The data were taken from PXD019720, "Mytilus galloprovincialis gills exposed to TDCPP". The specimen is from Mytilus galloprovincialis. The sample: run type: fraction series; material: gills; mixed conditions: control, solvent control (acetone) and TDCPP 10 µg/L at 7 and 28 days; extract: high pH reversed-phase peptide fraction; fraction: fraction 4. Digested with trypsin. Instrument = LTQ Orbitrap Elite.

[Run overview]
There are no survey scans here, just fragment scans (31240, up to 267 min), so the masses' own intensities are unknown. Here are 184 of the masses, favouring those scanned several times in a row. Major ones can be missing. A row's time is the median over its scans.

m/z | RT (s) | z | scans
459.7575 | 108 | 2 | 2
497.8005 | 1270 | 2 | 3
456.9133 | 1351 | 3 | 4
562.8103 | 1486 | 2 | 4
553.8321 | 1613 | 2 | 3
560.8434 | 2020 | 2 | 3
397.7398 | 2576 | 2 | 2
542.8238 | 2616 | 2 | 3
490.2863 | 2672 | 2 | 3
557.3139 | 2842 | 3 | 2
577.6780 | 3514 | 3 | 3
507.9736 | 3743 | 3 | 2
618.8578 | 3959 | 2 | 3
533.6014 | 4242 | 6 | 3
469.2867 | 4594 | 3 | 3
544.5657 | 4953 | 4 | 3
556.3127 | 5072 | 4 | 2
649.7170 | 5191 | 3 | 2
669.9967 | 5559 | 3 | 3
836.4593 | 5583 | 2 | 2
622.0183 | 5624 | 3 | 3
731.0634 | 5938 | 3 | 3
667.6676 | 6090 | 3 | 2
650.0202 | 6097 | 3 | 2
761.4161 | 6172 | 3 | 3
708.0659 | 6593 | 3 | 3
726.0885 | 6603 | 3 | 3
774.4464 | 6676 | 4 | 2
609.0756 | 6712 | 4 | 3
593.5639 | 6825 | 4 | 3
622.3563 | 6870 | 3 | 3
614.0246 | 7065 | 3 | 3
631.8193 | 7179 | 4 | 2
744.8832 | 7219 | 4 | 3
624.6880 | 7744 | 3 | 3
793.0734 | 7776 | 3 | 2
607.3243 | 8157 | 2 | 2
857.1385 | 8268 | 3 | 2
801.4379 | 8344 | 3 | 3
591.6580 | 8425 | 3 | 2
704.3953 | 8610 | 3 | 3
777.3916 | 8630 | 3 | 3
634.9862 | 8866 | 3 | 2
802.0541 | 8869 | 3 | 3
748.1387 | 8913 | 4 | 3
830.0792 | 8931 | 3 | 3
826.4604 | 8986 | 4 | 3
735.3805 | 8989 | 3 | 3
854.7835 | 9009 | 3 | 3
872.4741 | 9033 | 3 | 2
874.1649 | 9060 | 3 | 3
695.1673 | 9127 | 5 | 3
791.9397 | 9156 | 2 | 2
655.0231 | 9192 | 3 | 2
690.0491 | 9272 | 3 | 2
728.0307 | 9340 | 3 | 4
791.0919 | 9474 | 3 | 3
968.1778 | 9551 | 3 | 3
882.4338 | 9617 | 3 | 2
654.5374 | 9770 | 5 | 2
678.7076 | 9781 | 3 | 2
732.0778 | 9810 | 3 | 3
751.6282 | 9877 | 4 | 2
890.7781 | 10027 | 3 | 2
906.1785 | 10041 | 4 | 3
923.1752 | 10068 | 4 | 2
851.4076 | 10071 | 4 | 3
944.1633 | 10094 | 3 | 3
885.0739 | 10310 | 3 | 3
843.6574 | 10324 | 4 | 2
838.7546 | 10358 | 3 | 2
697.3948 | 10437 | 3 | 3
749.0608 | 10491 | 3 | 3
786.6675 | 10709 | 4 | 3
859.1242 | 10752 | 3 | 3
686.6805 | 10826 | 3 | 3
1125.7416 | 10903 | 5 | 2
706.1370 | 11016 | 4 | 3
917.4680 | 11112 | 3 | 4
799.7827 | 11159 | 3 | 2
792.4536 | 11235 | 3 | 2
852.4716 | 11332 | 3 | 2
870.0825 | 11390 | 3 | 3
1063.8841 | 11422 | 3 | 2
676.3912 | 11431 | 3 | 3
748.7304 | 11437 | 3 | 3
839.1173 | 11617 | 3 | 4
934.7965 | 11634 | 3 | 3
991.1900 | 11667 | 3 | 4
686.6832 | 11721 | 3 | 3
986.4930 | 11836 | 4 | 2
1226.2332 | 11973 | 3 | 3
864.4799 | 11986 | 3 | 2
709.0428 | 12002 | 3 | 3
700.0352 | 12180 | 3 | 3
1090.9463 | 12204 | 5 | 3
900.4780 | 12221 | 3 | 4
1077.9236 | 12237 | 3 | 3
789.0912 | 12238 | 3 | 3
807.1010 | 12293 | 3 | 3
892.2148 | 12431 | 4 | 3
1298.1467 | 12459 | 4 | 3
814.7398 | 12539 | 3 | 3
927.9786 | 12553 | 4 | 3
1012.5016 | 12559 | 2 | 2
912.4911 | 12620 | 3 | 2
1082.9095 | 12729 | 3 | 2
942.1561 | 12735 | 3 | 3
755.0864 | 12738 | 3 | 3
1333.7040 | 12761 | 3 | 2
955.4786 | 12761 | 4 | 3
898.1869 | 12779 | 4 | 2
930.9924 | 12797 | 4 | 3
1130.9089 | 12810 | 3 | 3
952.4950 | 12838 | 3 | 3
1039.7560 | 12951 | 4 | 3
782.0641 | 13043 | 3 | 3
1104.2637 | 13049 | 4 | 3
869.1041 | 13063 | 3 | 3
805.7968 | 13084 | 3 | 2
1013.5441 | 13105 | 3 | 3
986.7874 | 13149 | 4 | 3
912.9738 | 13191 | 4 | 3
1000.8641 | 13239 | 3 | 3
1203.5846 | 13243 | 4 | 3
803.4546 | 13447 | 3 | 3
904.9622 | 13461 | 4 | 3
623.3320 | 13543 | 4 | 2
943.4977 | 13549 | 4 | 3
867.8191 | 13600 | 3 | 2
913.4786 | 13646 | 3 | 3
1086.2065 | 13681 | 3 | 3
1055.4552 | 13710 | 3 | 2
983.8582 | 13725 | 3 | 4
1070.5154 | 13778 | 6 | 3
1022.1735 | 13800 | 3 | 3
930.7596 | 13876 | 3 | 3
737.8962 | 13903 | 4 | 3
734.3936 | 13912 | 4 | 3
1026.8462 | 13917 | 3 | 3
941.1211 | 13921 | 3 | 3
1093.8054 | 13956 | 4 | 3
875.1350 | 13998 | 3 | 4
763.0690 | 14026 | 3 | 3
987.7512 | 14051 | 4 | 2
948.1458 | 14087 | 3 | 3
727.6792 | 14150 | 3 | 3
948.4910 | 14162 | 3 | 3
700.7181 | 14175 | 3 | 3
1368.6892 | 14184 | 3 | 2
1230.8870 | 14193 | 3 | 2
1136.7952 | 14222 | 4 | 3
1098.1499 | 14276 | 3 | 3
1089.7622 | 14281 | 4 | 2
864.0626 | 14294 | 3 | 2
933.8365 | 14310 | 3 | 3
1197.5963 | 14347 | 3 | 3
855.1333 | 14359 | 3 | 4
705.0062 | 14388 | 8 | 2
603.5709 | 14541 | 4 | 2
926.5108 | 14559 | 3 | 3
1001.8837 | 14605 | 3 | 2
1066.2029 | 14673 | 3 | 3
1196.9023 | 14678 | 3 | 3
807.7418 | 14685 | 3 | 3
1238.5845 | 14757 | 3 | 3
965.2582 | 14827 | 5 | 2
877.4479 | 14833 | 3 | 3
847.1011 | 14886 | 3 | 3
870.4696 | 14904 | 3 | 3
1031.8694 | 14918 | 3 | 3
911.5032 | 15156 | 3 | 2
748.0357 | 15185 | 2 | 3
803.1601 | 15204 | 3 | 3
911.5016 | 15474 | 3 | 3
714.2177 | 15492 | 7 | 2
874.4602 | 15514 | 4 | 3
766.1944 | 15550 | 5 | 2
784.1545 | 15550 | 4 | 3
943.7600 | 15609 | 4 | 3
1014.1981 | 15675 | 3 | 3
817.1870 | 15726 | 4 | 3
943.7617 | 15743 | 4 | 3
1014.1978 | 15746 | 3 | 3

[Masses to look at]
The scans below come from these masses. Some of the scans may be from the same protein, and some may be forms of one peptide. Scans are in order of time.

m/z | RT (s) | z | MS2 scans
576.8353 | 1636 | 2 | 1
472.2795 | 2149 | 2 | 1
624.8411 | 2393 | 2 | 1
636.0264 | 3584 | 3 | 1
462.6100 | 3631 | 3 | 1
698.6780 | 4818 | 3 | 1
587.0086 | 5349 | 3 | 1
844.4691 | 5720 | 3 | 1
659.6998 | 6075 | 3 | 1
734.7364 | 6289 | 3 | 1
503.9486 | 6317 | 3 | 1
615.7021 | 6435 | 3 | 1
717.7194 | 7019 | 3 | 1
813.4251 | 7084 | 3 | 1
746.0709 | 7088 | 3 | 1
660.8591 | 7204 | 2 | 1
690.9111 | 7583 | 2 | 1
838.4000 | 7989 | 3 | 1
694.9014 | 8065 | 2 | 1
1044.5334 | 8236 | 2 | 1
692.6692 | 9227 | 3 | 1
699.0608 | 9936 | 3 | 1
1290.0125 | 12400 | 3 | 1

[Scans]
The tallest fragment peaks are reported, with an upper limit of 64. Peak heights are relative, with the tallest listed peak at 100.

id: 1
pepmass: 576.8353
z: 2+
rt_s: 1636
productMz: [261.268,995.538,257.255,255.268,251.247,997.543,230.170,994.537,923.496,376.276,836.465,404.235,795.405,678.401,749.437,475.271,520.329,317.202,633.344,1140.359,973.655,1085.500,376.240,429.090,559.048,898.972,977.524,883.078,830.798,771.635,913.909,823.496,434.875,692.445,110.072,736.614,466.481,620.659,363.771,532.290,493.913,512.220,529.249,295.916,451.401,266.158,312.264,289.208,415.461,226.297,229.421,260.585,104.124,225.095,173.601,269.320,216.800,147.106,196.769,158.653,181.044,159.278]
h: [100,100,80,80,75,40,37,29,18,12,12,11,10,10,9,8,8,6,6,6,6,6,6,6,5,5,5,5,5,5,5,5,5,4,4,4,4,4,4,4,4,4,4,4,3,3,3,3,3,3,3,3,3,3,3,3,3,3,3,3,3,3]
Best match: (+229.16)-SSAGTGSK(+229.16)
Conf.: 90%
Fragment assignments:
mz,ion
230.17,whole tag
289.21,a1
317.20,b1
376.24,a2
376.28,y1
404.24,b2
475.27,b3
520.33,y3
532.29,b4
633.34,b5
678.40,y5
749.44,y6
836.47,y7

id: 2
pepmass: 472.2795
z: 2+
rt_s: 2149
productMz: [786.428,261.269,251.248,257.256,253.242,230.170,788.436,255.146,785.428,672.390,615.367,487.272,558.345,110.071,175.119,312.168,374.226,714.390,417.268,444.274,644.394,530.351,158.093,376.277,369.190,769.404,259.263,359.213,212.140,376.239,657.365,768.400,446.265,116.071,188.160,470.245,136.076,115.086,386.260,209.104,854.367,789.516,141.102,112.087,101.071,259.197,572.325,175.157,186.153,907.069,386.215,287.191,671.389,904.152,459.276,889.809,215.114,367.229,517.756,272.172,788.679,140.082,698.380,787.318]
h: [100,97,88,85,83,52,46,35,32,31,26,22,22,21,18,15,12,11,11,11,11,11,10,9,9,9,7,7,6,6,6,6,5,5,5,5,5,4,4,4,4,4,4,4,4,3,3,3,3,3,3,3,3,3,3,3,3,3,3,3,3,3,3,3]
Best match: (+229.16)-GSAIGGPR
Conf.: 98%
Fragment assignments:
mz,ion
112.09,R-NH3 immonium
158.09,y1-NH3
175.12,y1
230.17,whole tag
255.15,y2-NH3
259.20,a1
272.17,y2
287.19,b1
312.17,y3-NH3
369.19,y4-NH3
374.23,b2
386.22,y4
417.27,a3
530.35,a4
558.35,b4
615.37,b5
644.39,a6
657.37,y7
672.39,b6

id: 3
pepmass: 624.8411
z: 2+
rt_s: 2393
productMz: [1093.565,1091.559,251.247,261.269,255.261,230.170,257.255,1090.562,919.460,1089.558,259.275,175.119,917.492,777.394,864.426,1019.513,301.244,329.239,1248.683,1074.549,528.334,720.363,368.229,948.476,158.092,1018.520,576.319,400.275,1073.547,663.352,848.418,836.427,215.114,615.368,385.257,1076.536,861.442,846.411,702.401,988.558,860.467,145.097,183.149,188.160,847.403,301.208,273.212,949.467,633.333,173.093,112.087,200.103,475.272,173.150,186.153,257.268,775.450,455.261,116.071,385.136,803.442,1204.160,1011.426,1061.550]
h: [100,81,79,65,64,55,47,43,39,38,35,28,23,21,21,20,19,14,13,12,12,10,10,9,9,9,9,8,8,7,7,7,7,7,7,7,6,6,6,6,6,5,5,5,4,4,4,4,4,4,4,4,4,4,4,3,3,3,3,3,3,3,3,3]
Best match: (+229.16)-ASSTSNSPLR
Conf.: 99%
Fragment assignments:
mz,ion
112.09,R-NH3 immonium
158.09,y1-NH3
175.12,y1
230.17,whole tag
273.21,a1
301.21,b1
368.23,y3-NH3
385.26,y3
455.26,y4-NH3
475.27,b3
576.32,b4
663.35,b5
777.39,b6
836.43,a7
846.41,b7-H2O
847.40,b7-NH3
861.44,y8
864.43,b7
948.48,y9
1248.68,p
Probably mixed in: (+229.16)-VAQSSTGGVGR/2 at m/z 624.35, with b2 400.28, b3 528.33, b4 615.37, y7 633.33, b5 702.40, y8 720.36, b6 803.44, y9 848.42, b7 860.47, b8 917.49, y10 919.46

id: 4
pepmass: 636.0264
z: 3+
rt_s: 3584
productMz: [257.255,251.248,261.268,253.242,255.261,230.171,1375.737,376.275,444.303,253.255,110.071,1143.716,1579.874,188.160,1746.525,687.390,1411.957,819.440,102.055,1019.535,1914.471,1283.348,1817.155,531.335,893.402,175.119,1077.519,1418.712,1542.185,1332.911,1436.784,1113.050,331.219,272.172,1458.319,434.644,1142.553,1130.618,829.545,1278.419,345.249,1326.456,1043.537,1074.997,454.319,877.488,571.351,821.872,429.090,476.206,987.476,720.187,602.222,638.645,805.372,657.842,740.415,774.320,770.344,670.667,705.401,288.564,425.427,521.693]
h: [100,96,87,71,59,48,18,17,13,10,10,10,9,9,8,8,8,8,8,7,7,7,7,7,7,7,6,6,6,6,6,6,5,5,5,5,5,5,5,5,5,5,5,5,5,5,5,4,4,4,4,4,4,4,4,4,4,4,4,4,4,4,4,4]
Best match: (+229.16)-TTVSSNEEVTK(+229.16)PR
Conf.: 90%
Fragment assignments:
mz,ion
102.06,E immonium
175.12,y1
230.17,whole tag
272.17,y2
331.22,b1
531.34,b3
687.39,b5-H2O
705.40,b5
819.44,b6
829.55,y5
1077.52,b8
1375.74,y10

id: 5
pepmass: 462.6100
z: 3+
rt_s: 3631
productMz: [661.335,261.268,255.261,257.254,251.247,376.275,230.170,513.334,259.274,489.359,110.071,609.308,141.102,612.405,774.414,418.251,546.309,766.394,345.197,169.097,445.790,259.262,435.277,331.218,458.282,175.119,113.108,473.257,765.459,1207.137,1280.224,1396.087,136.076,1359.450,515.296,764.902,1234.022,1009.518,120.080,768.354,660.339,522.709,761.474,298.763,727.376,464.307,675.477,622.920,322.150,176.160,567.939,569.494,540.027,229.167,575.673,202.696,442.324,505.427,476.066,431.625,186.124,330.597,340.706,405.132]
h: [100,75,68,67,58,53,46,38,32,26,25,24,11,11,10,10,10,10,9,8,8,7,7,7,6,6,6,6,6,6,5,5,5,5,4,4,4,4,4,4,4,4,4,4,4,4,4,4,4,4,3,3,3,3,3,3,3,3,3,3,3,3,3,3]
Best match: (+229.16)-STQDIVHK(+229.16)
Conf.: 98%
Fragment assignments:
mz,ion
110.07,H immonium
230.17,whole tag
376.28,y1
418.25,b2
513.33,y2
546.31,b3
612.41,y3
661.34,b4
774.41,b5

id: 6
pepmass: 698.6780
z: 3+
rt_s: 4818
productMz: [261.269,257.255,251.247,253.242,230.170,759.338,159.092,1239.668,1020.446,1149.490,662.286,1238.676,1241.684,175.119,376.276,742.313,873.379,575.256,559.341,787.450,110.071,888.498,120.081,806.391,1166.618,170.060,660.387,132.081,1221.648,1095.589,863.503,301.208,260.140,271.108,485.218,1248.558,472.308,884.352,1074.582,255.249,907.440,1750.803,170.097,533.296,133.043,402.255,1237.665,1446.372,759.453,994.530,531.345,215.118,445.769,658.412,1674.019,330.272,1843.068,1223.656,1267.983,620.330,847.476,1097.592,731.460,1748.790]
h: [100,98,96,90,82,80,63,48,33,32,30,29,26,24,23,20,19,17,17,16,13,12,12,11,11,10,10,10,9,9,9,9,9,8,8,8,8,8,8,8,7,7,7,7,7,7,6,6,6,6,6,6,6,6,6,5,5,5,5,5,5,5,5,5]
Best match: WTSNK(+229.16)VEFNPSGNNDR
Conf.: 99%
Fragment assignments:
mz,ion
120.08,F immonium
159.09,W immonium
175.12,y1
230.17,whole tag
260.14,a2
559.34,int SNK(+229.16)
575.26,y5
658.41,int SNK(+229.16)V
660.39,int TSNK(+229.16)
662.29,y6
742.31,y7-NH3
759.34,y7
873.38,y8
1020.45,y9
1074.58,b7
1149.49,y10
1221.65,b8
1248.56,y11

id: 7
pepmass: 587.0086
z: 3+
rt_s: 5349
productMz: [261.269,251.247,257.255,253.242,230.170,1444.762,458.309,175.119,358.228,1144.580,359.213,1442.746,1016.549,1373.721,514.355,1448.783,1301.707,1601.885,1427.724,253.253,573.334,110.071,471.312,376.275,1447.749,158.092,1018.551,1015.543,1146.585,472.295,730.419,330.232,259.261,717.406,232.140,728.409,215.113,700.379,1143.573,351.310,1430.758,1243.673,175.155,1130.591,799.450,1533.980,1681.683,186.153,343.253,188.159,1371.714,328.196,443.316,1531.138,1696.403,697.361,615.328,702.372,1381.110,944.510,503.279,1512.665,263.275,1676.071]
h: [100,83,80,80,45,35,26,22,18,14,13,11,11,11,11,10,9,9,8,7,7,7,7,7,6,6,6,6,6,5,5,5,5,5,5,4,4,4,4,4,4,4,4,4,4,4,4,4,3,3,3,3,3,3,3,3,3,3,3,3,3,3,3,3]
Best match: (+229.16)-EINNK(+229.16)EDIIGR
Conf.: 90%
Fragment assignments:
mz,ion
158.09,y1-NH3
175.12,y1
215.11,y2-NH3
230.17,whole tag
232.14,y2
328.20,y3-NH3
359.21,b1
458.31,y4
472.30,b2
573.33,y5
700.38,b4
702.37,y6
1301.71,b7

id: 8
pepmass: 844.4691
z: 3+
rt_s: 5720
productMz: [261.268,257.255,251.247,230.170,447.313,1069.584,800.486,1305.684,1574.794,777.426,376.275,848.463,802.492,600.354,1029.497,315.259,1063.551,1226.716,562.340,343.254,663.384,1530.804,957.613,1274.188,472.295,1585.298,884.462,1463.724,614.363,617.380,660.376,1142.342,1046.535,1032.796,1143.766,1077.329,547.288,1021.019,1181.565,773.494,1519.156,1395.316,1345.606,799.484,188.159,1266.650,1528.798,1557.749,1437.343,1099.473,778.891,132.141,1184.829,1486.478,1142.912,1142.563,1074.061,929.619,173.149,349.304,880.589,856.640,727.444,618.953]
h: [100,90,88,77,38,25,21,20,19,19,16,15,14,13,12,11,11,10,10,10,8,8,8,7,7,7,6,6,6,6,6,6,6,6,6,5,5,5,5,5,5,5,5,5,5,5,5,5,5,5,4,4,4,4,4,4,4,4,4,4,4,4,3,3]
Best match: (+229.16)-IEQK(+229.16)PGDLENTANTDAK(+229.16)
Conf.: 99%
Fragment assignments:
mz,ion
230.17,whole tag
315.26,a1
343.25,b1
376.28,y1
447.31,y2
472.30,b2
562.34,y3
600.35,b3
663.38,y4
777.43,y5
778.89,y13-H2O^2+
848.46,y6
929.62,a4
957.61,b4
1046.54,y8-NH3
1063.55,y8
1226.72,b7
1305.68,y10
1557.75,y13-NH3
1574.79,y13

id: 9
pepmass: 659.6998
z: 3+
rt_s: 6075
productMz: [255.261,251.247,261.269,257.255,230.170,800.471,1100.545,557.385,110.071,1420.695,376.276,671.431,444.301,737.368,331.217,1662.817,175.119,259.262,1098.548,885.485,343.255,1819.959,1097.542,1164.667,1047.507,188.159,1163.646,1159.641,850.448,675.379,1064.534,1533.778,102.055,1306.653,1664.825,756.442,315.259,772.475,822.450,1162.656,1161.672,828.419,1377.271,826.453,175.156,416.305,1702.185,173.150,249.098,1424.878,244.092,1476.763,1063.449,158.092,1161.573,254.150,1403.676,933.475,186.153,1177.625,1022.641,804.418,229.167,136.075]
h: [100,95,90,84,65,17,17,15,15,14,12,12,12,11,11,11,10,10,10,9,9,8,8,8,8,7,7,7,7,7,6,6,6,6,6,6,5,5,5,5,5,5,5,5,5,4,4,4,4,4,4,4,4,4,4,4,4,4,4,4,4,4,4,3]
Best match: (+229.16)-TIINEINEEC(+57.02)RK(+229.16)
Conf.: 98%
Fragment assignments:
mz,ion
102.06,E immonium
230.17,whole tag
331.22,b1
376.28,y1
416.31,a2
444.30,b2
557.39,b3
671.43,b4
675.38,y3-NH3
772.48,a5
800.47,b5
804.42,y4-NH3
933.48,y5-NH3
1047.51,y6-NH3
1064.53,y6
1177.63,y7
1306.65,y8
1403.68,y9-NH3
1420.70,y9
1533.78,y10

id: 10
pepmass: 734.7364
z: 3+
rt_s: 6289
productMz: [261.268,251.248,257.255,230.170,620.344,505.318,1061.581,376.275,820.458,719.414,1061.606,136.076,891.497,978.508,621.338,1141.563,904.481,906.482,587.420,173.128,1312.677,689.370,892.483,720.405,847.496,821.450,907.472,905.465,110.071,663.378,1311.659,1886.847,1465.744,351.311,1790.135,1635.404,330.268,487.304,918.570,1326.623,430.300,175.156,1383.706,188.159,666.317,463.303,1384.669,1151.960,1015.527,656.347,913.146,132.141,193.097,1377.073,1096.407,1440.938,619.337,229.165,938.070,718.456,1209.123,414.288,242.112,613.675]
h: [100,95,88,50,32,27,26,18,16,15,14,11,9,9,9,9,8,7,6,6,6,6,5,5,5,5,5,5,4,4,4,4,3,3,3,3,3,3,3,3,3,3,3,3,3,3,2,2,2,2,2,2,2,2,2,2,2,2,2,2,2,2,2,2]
Best match: (+229.16)-K(+229.16)MEVDYSATVDEK(+229.16)
Conf.: 99%
Fragment assignments:
mz,ion
136.08,Y immonium
230.17,whole tag
376.28,y1
487.30,y2-H2O
505.32,y2
587.42,b1
620.34,y3
656.35,b7^2+
719.41,y4
820.46,y5
891.50,y6
1061.61,b5

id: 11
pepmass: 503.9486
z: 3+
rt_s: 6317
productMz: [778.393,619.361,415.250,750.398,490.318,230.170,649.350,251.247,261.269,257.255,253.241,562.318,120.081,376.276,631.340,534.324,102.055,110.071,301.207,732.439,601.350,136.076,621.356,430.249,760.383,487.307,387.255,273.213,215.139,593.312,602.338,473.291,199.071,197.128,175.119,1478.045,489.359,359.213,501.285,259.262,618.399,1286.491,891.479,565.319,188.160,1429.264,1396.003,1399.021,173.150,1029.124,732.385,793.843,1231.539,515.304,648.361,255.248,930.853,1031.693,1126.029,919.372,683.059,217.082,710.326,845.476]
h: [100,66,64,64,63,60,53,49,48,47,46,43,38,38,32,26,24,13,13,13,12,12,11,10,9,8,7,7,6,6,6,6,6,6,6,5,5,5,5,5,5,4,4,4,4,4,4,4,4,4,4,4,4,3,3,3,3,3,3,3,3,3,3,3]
Best match: (+229.16)-ANFSEIENK(+229.16)
Conf.: 99%
Fragment assignments:
mz,ion
102.06,E immonium
120.08,F immonium
199.07,int SE-H2O
217.08,int SE
230.17,whole tag
273.21,a1
301.21,b1
376.28,y1
387.26,a2
415.25,b2
473.29,y2-NH3
490.32,y2
534.32,a3
562.32,b3
601.35,y3-H2O
602.34,y3-NH3
619.36,y3
621.36,a4
631.34,b4-H2O
649.35,b4
732.44,y4
750.40,a5
760.38,b5-H2O
778.39,b5
891.48,b6

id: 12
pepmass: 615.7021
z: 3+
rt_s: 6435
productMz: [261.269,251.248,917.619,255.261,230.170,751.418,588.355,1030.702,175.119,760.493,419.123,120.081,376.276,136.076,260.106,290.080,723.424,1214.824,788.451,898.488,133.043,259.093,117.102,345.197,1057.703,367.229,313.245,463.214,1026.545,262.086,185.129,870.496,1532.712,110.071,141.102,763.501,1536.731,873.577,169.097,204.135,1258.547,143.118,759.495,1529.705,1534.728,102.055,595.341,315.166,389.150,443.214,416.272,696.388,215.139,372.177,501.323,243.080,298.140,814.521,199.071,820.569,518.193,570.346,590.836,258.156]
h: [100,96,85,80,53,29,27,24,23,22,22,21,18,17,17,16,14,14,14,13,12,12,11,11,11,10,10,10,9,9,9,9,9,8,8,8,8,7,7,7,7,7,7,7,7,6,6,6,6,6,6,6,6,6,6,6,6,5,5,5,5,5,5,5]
Best match: VC(+57.02)EEIAILPSK(+229.16)K(+229.16)
Conf.: 99%
Fragment assignments:
mz,ion
102.06,E immonium
133.04,C(cam) immonium
230.17,whole tag
260.11,b2
376.28,y1
389.15,b3
518.19,b4
820.57,y3
917.62,y4
1030.70,y5
1214.82,y7

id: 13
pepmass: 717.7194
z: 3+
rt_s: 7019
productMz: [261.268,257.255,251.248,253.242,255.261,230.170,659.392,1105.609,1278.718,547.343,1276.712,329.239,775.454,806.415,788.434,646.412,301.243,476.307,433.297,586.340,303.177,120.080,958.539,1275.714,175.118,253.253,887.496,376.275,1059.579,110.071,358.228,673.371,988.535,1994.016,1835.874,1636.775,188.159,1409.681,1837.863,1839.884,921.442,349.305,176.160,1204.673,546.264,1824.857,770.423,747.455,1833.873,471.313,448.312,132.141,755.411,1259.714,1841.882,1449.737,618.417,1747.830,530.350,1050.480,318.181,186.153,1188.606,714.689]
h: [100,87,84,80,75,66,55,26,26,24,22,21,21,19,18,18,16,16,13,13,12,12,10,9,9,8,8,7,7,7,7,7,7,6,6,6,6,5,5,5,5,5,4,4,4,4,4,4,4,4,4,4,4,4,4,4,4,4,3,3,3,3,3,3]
Best match: (+229.16)-QLDSAK(+229.16)EDLFNEQR
Conf.: 90%
Fragment assignments:
mz,ion
120.08,F immonium
175.12,y1
230.17,whole tag
303.18,y2
358.23,b1
471.31,b2
546.26,y4
586.34,b3
673.37,b4
806.42,y6
921.44,y7
1050.48,y8

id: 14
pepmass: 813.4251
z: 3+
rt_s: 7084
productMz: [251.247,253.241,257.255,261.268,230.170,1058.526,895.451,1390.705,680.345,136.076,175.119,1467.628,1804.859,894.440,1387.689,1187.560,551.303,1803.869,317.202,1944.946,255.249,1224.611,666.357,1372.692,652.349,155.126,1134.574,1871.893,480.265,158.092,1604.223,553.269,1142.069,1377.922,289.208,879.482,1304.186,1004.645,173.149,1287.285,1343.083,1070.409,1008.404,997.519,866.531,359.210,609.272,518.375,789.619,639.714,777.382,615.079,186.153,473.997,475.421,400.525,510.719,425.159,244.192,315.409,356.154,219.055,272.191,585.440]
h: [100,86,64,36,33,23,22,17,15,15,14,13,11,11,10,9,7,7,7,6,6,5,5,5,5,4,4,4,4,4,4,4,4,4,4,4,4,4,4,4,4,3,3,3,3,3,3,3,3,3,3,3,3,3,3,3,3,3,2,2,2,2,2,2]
Best match: (+229.16)-SYAEVDK(+229.16)EYTQIYNTR
Conf.: 99%
Fragment assignments:
mz,ion
136.08,Y immonium
158.09,y1-NH3
175.12,y1
230.17,whole tag
289.21,a1
317.20,b1
480.27,b2
551.30,b3
553.27,y4
652.35,a4
666.36,y5
680.35,b4
777.38,y6-NH3
894.44,b6
1058.53,y8
1187.56,y9

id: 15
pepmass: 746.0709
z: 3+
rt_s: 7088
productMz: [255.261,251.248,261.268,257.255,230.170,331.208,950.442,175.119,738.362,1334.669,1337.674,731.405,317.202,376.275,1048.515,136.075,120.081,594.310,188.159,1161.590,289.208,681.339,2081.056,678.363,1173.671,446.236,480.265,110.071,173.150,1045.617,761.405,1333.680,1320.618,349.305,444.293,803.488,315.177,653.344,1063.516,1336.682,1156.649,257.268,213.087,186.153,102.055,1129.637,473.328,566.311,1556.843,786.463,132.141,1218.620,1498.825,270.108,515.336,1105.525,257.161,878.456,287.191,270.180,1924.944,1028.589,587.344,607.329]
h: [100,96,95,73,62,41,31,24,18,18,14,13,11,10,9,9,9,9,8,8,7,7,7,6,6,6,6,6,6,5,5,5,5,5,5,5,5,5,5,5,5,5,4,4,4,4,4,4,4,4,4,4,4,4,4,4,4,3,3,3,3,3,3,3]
Best match: (+229.16)-SYNSGPDLQEIK(+229.16)DGVR
Conf.: 99%
Fragment assignments:
mz,ion
102.06,E immonium
136.08,Y immonium
175.12,y1
230.17,whole tag
257.16,y2-NH3
270.11,int GPD
289.21,a1
317.20,b1
331.21,y3
446.24,y4
480.27,b2
566.31,a3
587.34,y8^2+
594.31,b3
653.34,a4
681.34,b4
738.36,b5
786.46,y5-NH3
803.49,y5
950.44,b7
1028.59,y7-NH3
1045.62,y7
1063.52,b8
1156.65,y8-NH3
1173.67,y8
1320.62,b10
1498.83,y11

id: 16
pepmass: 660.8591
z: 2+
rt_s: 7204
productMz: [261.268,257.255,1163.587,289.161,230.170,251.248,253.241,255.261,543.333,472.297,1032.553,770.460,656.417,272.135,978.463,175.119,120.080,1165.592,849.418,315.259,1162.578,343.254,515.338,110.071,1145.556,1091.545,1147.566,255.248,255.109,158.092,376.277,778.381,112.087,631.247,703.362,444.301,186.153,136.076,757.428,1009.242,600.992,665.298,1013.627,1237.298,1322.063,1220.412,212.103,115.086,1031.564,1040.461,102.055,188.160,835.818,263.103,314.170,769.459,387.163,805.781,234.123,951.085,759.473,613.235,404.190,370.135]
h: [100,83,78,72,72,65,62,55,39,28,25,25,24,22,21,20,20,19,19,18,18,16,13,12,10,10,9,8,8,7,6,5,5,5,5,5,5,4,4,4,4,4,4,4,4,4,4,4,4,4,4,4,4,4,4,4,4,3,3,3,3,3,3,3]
Best match: (+229.16)-IEAINFDNR
Conf.: 99%
Fragment assignments:
mz,ion
102.06,E immonium
112.09,R-NH3 immonium
120.08,F immonium
158.09,y1-NH3
175.12,y1
230.17,whole tag
272.14,y2-NH3
289.16,y2
314.17,int EAI
315.26,a1
343.25,b1
387.16,y3-NH3
404.19,y3
444.30,a2
472.30,b2
515.34,a3
543.33,b3
656.42,b4
665.30,y5
770.46,b5
778.38,y6
849.42,y7
978.46,y8
1032.55,b7

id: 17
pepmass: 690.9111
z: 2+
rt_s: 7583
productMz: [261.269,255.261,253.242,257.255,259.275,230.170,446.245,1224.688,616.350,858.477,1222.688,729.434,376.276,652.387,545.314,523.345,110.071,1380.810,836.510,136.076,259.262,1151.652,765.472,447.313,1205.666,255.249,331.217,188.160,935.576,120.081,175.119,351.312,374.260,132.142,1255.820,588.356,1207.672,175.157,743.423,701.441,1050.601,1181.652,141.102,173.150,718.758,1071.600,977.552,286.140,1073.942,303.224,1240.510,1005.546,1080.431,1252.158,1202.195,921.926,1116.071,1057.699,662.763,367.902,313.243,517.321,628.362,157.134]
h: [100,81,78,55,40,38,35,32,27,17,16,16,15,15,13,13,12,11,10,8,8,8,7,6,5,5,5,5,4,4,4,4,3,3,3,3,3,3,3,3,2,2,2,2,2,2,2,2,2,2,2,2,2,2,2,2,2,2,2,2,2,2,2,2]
Best match: (+229.16)-TDVAIEFK(+229.16)
Conf.: 99%
Fragment assignments:
mz,ion
120.08,F immonium
230.17,whole tag
286.14,int DVA
303.22,a1
331.22,b1
376.28,y1
446.25,b2
517.32,a3
523.35,y2
545.31,b3
588.36,a4
616.35,b4
652.39,y3
701.44,a5
729.43,b5
765.47,y4
836.51,y5
858.48,b6
935.58,y6
977.55,a7
1005.55,b7
1050.60,y7
1380.81,p

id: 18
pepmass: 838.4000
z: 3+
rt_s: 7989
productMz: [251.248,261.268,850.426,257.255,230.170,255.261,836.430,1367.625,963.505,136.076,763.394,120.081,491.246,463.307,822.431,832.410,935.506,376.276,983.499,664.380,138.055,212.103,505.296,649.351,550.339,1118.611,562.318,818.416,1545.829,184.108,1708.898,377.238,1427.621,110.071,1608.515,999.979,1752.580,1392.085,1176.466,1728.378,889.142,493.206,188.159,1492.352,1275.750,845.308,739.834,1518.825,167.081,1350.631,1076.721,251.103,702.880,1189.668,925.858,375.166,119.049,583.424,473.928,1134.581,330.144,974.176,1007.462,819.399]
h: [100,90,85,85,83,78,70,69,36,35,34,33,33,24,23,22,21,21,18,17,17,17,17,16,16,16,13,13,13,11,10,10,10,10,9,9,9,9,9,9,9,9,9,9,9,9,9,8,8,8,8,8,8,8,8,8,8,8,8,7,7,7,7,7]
Best match: (+229.16)-FQGSNSISSDDYFGDNSSK(+229.16)
Conf.: 99%
Fragment assignments:
mz,ion
120.08,F immonium
136.08,Y immonium
230.17,whole tag
376.28,y1
377.24,b1
463.31,y2
505.30,b2
550.34,y3
562.32,b3
649.35,b4
664.38,y4
763.39,b5
818.42,y6-H2O
819.40,y6-NH3
822.43,a6
836.43,y6
850.43,b6
963.51,b7
983.50,y7
1367.63,b11

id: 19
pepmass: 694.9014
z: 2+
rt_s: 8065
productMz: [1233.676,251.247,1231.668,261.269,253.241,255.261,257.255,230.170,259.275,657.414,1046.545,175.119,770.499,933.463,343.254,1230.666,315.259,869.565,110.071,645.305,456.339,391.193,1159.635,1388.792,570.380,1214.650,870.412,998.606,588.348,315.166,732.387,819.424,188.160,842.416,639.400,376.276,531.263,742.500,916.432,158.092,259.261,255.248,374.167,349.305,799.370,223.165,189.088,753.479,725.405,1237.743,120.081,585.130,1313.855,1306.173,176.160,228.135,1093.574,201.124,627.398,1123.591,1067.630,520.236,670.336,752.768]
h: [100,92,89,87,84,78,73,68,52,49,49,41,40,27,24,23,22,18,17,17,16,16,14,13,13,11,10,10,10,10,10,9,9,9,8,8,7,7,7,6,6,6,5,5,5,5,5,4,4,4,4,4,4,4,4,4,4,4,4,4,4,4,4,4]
Best match: (+229.16)-LLNSLVESER
Conf.: 99%
Fragment assignments:
mz,ion
158.09,y1-NH3
175.12,y1
230.17,whole tag
315.17,int LNS
315.26,a1
343.25,b1
374.17,y3-NH3
391.19,y3
456.34,b2
520.24,y4
570.38,b3
639.40,b4-H2O
657.41,b4
732.39,y6
742.50,a5
770.50,b5
819.42,y7
869.57,b6
916.43,y8-NH3
933.46,y8
998.61,b7
1046.55,y9
1067.63,b8-H2O
1388.79,p

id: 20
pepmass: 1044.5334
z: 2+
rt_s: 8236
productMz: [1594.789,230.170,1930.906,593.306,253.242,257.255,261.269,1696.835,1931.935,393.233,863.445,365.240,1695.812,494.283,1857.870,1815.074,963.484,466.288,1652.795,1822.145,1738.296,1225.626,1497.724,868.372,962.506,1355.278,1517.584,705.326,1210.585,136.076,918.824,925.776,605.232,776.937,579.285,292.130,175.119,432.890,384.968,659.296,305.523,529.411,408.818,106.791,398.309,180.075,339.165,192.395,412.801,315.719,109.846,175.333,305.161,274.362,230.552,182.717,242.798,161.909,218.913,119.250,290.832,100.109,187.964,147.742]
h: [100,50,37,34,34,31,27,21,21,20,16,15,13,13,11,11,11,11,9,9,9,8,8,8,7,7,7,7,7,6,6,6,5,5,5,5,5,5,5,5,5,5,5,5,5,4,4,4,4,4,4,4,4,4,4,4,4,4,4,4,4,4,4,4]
Best match: (+229.16)-YTPTGNVYQIEPSSFR
Conf.: 99%
Fragment assignments:
mz,ion
136.08,Y immonium
175.12,y1
230.17,whole tag
305.16,y2-NH3
365.24,a1
393.23,b1
466.29,a2
494.28,b2
593.31,y5
705.33,y6-NH3
863.45,b6
962.51,b7
963.48,y8
1225.63,y10
1497.72,y13
1594.79,y14
1695.81,y15

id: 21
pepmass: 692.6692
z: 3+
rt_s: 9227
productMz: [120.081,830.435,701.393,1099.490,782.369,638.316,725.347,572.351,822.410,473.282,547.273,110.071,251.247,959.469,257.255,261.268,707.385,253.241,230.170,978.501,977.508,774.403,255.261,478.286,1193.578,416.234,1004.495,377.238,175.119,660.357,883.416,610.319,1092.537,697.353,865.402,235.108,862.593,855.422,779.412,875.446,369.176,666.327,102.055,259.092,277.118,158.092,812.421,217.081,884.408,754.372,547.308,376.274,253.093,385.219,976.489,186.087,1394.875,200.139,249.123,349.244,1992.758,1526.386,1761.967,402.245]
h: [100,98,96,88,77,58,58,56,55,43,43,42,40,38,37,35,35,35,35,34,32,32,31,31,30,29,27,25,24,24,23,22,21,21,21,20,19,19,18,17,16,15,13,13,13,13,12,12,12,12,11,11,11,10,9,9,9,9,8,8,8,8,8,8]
Best match: (+229.16)-FTC(+57.02)SGTTDFEEVANLR
Conf.: 99%
Fragment assignments:
mz,ion
102.06,E immonium
120.08,F immonium
158.09,y1-NH3
175.12,y1
186.09,int AN
217.08,int TD
230.17,whole tag
249.12,int FE-CO
259.09,int EE
277.12,int FE
349.24,a1
377.24,b1
385.22,y3-NH3
402.25,y3
473.28,y4
478.29,b2
572.35,y5
610.32,a3
638.32,b3
697.35,a4
701.39,y6
725.35,b4
754.37,a5
782.37,b5
812.42,y7-H2O
830.44,y7
855.42,a6
865.40,b6-H2O
883.42,b6
977.51,y8
1092.54,y9
1099.49,b8
1193.58,y10
Probably mixed in: (+229.16)-ADMINTELHDYLAQGR/3 at m/z 692.69, with b2 416.23, b3 547.27, b4 660.36, y6 707.39, b5 774.40, y7 822.41, b6 875.45, y8 959.47, b7 1004.50

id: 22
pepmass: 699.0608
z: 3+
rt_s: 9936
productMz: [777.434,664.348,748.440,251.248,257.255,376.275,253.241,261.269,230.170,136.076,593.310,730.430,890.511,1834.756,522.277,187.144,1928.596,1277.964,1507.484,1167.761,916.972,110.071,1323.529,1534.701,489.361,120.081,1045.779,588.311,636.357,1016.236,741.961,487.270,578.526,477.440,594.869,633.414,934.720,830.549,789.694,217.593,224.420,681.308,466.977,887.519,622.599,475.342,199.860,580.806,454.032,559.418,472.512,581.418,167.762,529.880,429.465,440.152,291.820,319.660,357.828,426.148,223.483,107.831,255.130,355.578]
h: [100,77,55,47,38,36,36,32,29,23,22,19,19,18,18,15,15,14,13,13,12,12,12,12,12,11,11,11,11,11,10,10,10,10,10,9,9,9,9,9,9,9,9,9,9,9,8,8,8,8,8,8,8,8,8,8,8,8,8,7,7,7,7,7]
Best match: (+229.16)-EYAALLTEAGVN(+0.98)GTVK(+229.16)
Conf.: 90%
Fragment assignments:
mz,ion
136.08,Y immonium
230.17,whole tag
376.28,y1
475.34,y2
522.28,b2
593.31,b3
633.41,y4
636.36,a4
664.35,b4
730.43,y5-H2O
748.44,y5
777.43,b5
890.51,b6

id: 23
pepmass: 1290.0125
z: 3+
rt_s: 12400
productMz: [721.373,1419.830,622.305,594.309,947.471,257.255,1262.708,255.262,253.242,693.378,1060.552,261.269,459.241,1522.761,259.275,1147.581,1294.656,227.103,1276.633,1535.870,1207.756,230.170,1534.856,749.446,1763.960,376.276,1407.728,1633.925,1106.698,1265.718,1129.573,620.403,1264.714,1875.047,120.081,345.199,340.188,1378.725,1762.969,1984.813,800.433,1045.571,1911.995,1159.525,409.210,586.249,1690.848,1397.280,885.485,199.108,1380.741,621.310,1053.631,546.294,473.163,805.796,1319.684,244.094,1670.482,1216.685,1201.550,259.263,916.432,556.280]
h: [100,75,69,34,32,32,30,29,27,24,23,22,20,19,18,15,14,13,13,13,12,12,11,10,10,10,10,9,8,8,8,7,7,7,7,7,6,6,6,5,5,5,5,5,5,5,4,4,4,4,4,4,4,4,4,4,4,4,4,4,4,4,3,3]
Best match: (+229.16)-DNYVPEISFIDQNDIIEVDPDTK(+229.16)EMLK(+229.16)
Conf.: 99%
Fragment assignments:
mz,ion
120.08,F immonium
199.11,int PE-CO
227.10,int PE
230.17,whole tag
244.09,int DQ
340.19,int PEI
345.20,b1
376.28,y1
459.24,b2
473.16,int DQND
594.31,a3
620.40,y3
622.31,b3
693.38,a4
721.37,b4
749.45,y4
800.43,int PDTK(+229.16)E
947.47,b6
1060.55,b7
1106.70,y5
1129.57,b8-H2O
1147.58,b8
1207.76,y6
1276.63,b9-H2O
1294.66,b9
1407.73,b10
1419.83,y8
1522.76,b11
1534.86,y9
1535.87,y9 isotope
1633.93,y10
1762.97,y11
1763.96,y11 isotope

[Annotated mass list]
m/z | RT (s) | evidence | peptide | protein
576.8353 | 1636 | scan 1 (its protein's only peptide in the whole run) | (+229.16)-SSAGTGSK(+229.16) | polynucleotide adenylyltransferase (A0A8B6CMI5) (rests on one peptide)
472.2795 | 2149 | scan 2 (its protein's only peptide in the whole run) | (+229.16)-GSAIGGPR | SAM domain-containing protein (A0A8B6GTJ4) (rests on one peptide)
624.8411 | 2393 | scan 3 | (+229.16)-ASSTSNSPLR | Uncharacterized protein (A0A8B6HMS4)
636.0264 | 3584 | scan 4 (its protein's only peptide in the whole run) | (+229.16)-TTVSSNEEVTK(+229.16)PR | Homeobox domain-containing protein (A0A8B6GNB2) (rests on one peptide)
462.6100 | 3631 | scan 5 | (+229.16)-STQDIVHK(+229.16) | Neuronal cell adhesion molecule (A0A8B6CBW5)
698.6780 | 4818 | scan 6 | WTSNK(+229.16)VEFNPSGNNDR | Neuronal cell adhesion molecule (A0A8B6CBW5)
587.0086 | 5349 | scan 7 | (+229.16)-EINNK(+229.16)EDIIGR | Uncharacterized protein (A0A8B6HMS4)
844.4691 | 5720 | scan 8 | (+229.16)-IEQK(+229.16)PGDLENTANTDAK(+229.16) | Neuronal cell adhesion molecule (A0A8B6CBW5)
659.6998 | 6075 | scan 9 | (+229.16)-TIINEINEEC(+57.02)RK(+229.16) | Uncharacterized protein (A0A8B6HMS4)
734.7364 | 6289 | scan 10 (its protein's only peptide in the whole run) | (+229.16)-K(+229.16)MEVDYSATVDEK(+229.16) | 26S proteasome regulatory subunit N5 (A0A8B6BGE7) (rests on one peptide)
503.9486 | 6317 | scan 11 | (+229.16)-ANFSEIENK(+229.16) | ADP-ribosylation factor GTPase-activating protein 2/3 (A0A8B6GV74)
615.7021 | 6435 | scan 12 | VC(+57.02)EEIAILPSK(+229.16)K(+229.16) | Small ribosomal subunit protein eS17 (A0A8B6CSI5)
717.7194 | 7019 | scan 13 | (+229.16)-QLDSAK(+229.16)EDLFNEQR | Uncharacterized protein (A0A8B6HMS4)
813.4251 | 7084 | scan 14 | (+229.16)-SYAEVDK(+229.16)EYTQIYNTR | a variant or close relative of TNF ligand-like 1 (A0A0C5PIY0)
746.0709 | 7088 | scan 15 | (+229.16)-SYNSGPDLQEIK(+229.16)DGVR | ADP-ribosylation factor GTPase-activating protein 2/3 (A0A8B6GV74)
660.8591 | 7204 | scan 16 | (+229.16)-IEAINFDNR | Neuronal cell adhesion molecule (A0A8B6CBW5)
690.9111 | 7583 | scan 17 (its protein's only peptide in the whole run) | (+229.16)-TDVAIEFK(+229.16) | Uncharacterized protein (A0A8B6H8R5) (rests on one peptide)
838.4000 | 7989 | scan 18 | (+229.16)-FQGSNSISSDDYFGDNSSK(+229.16) | ADP-ribosylation factor GTPase-activating protein 2/3 (A0A8B6GV74)
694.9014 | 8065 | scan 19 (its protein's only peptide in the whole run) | (+229.16)-LLNSLVESER | Coiled-coil domain-containing protein 40 (A0A8B6EYH3) (rests on one peptide)
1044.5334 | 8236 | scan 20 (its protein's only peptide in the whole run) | (+229.16)-YTPTGNVYQIEPSSFR | Beta-hexosaminidase (A0A8B6FAD1) (rests on one peptide)
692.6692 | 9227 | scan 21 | (+229.16)-FTC(+57.02)SGTTDFEEVANLR | Neuronal cell adhesion molecule (A0A8B6CBW5)
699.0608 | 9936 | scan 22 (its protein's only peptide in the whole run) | (+229.16)-EYAALLTEAGVN(+0.98)GTVK(+229.16) | UspA domain-containing protein (A0A8B6FQ78) (rests on one peptide)
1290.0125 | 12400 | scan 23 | (+229.16)-DNYVPEISFIDQNDIIEVDPDTK(+229.16)EMLK(+229.16) | Small ribosomal subunit protein eS17 (A0A8B6CSI5)

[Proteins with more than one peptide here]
- Scans 3, 7, 9 and 13: 4 peptides of Uncharacterized protein (MGAL_10B026829, A0A8B6HMS4). These scans cover residues 180-189, 405-418, 526-536 and 811-822 of its 1111 residues.
- Scans 5, 6, 8, 16 and 21: 5 peptides of Neuronal cell adhesion molecule (MGAL_10B040741, A0A8B6CBW5). These scans cover residues 47-62, 155-163, 506-538 and 1160-1167 of its 1364 residues.
- Scans 11, 15 and 18: 3 peptides of ADP-ribosylation factor GTPase-activating protein 2/3 (MGAL_10B027354, A0A8B6GV74). These scans cover residues 241-249, 478-496 and 499-514 of its 541 residues.
- Scans 12 and 23: 2 peptides of Small ribosomal subunit protein eS17 (MGAL_10B054150, A0A8B6CSI5). These scans cover residues 34-45 and 82-108 of its 138 residues.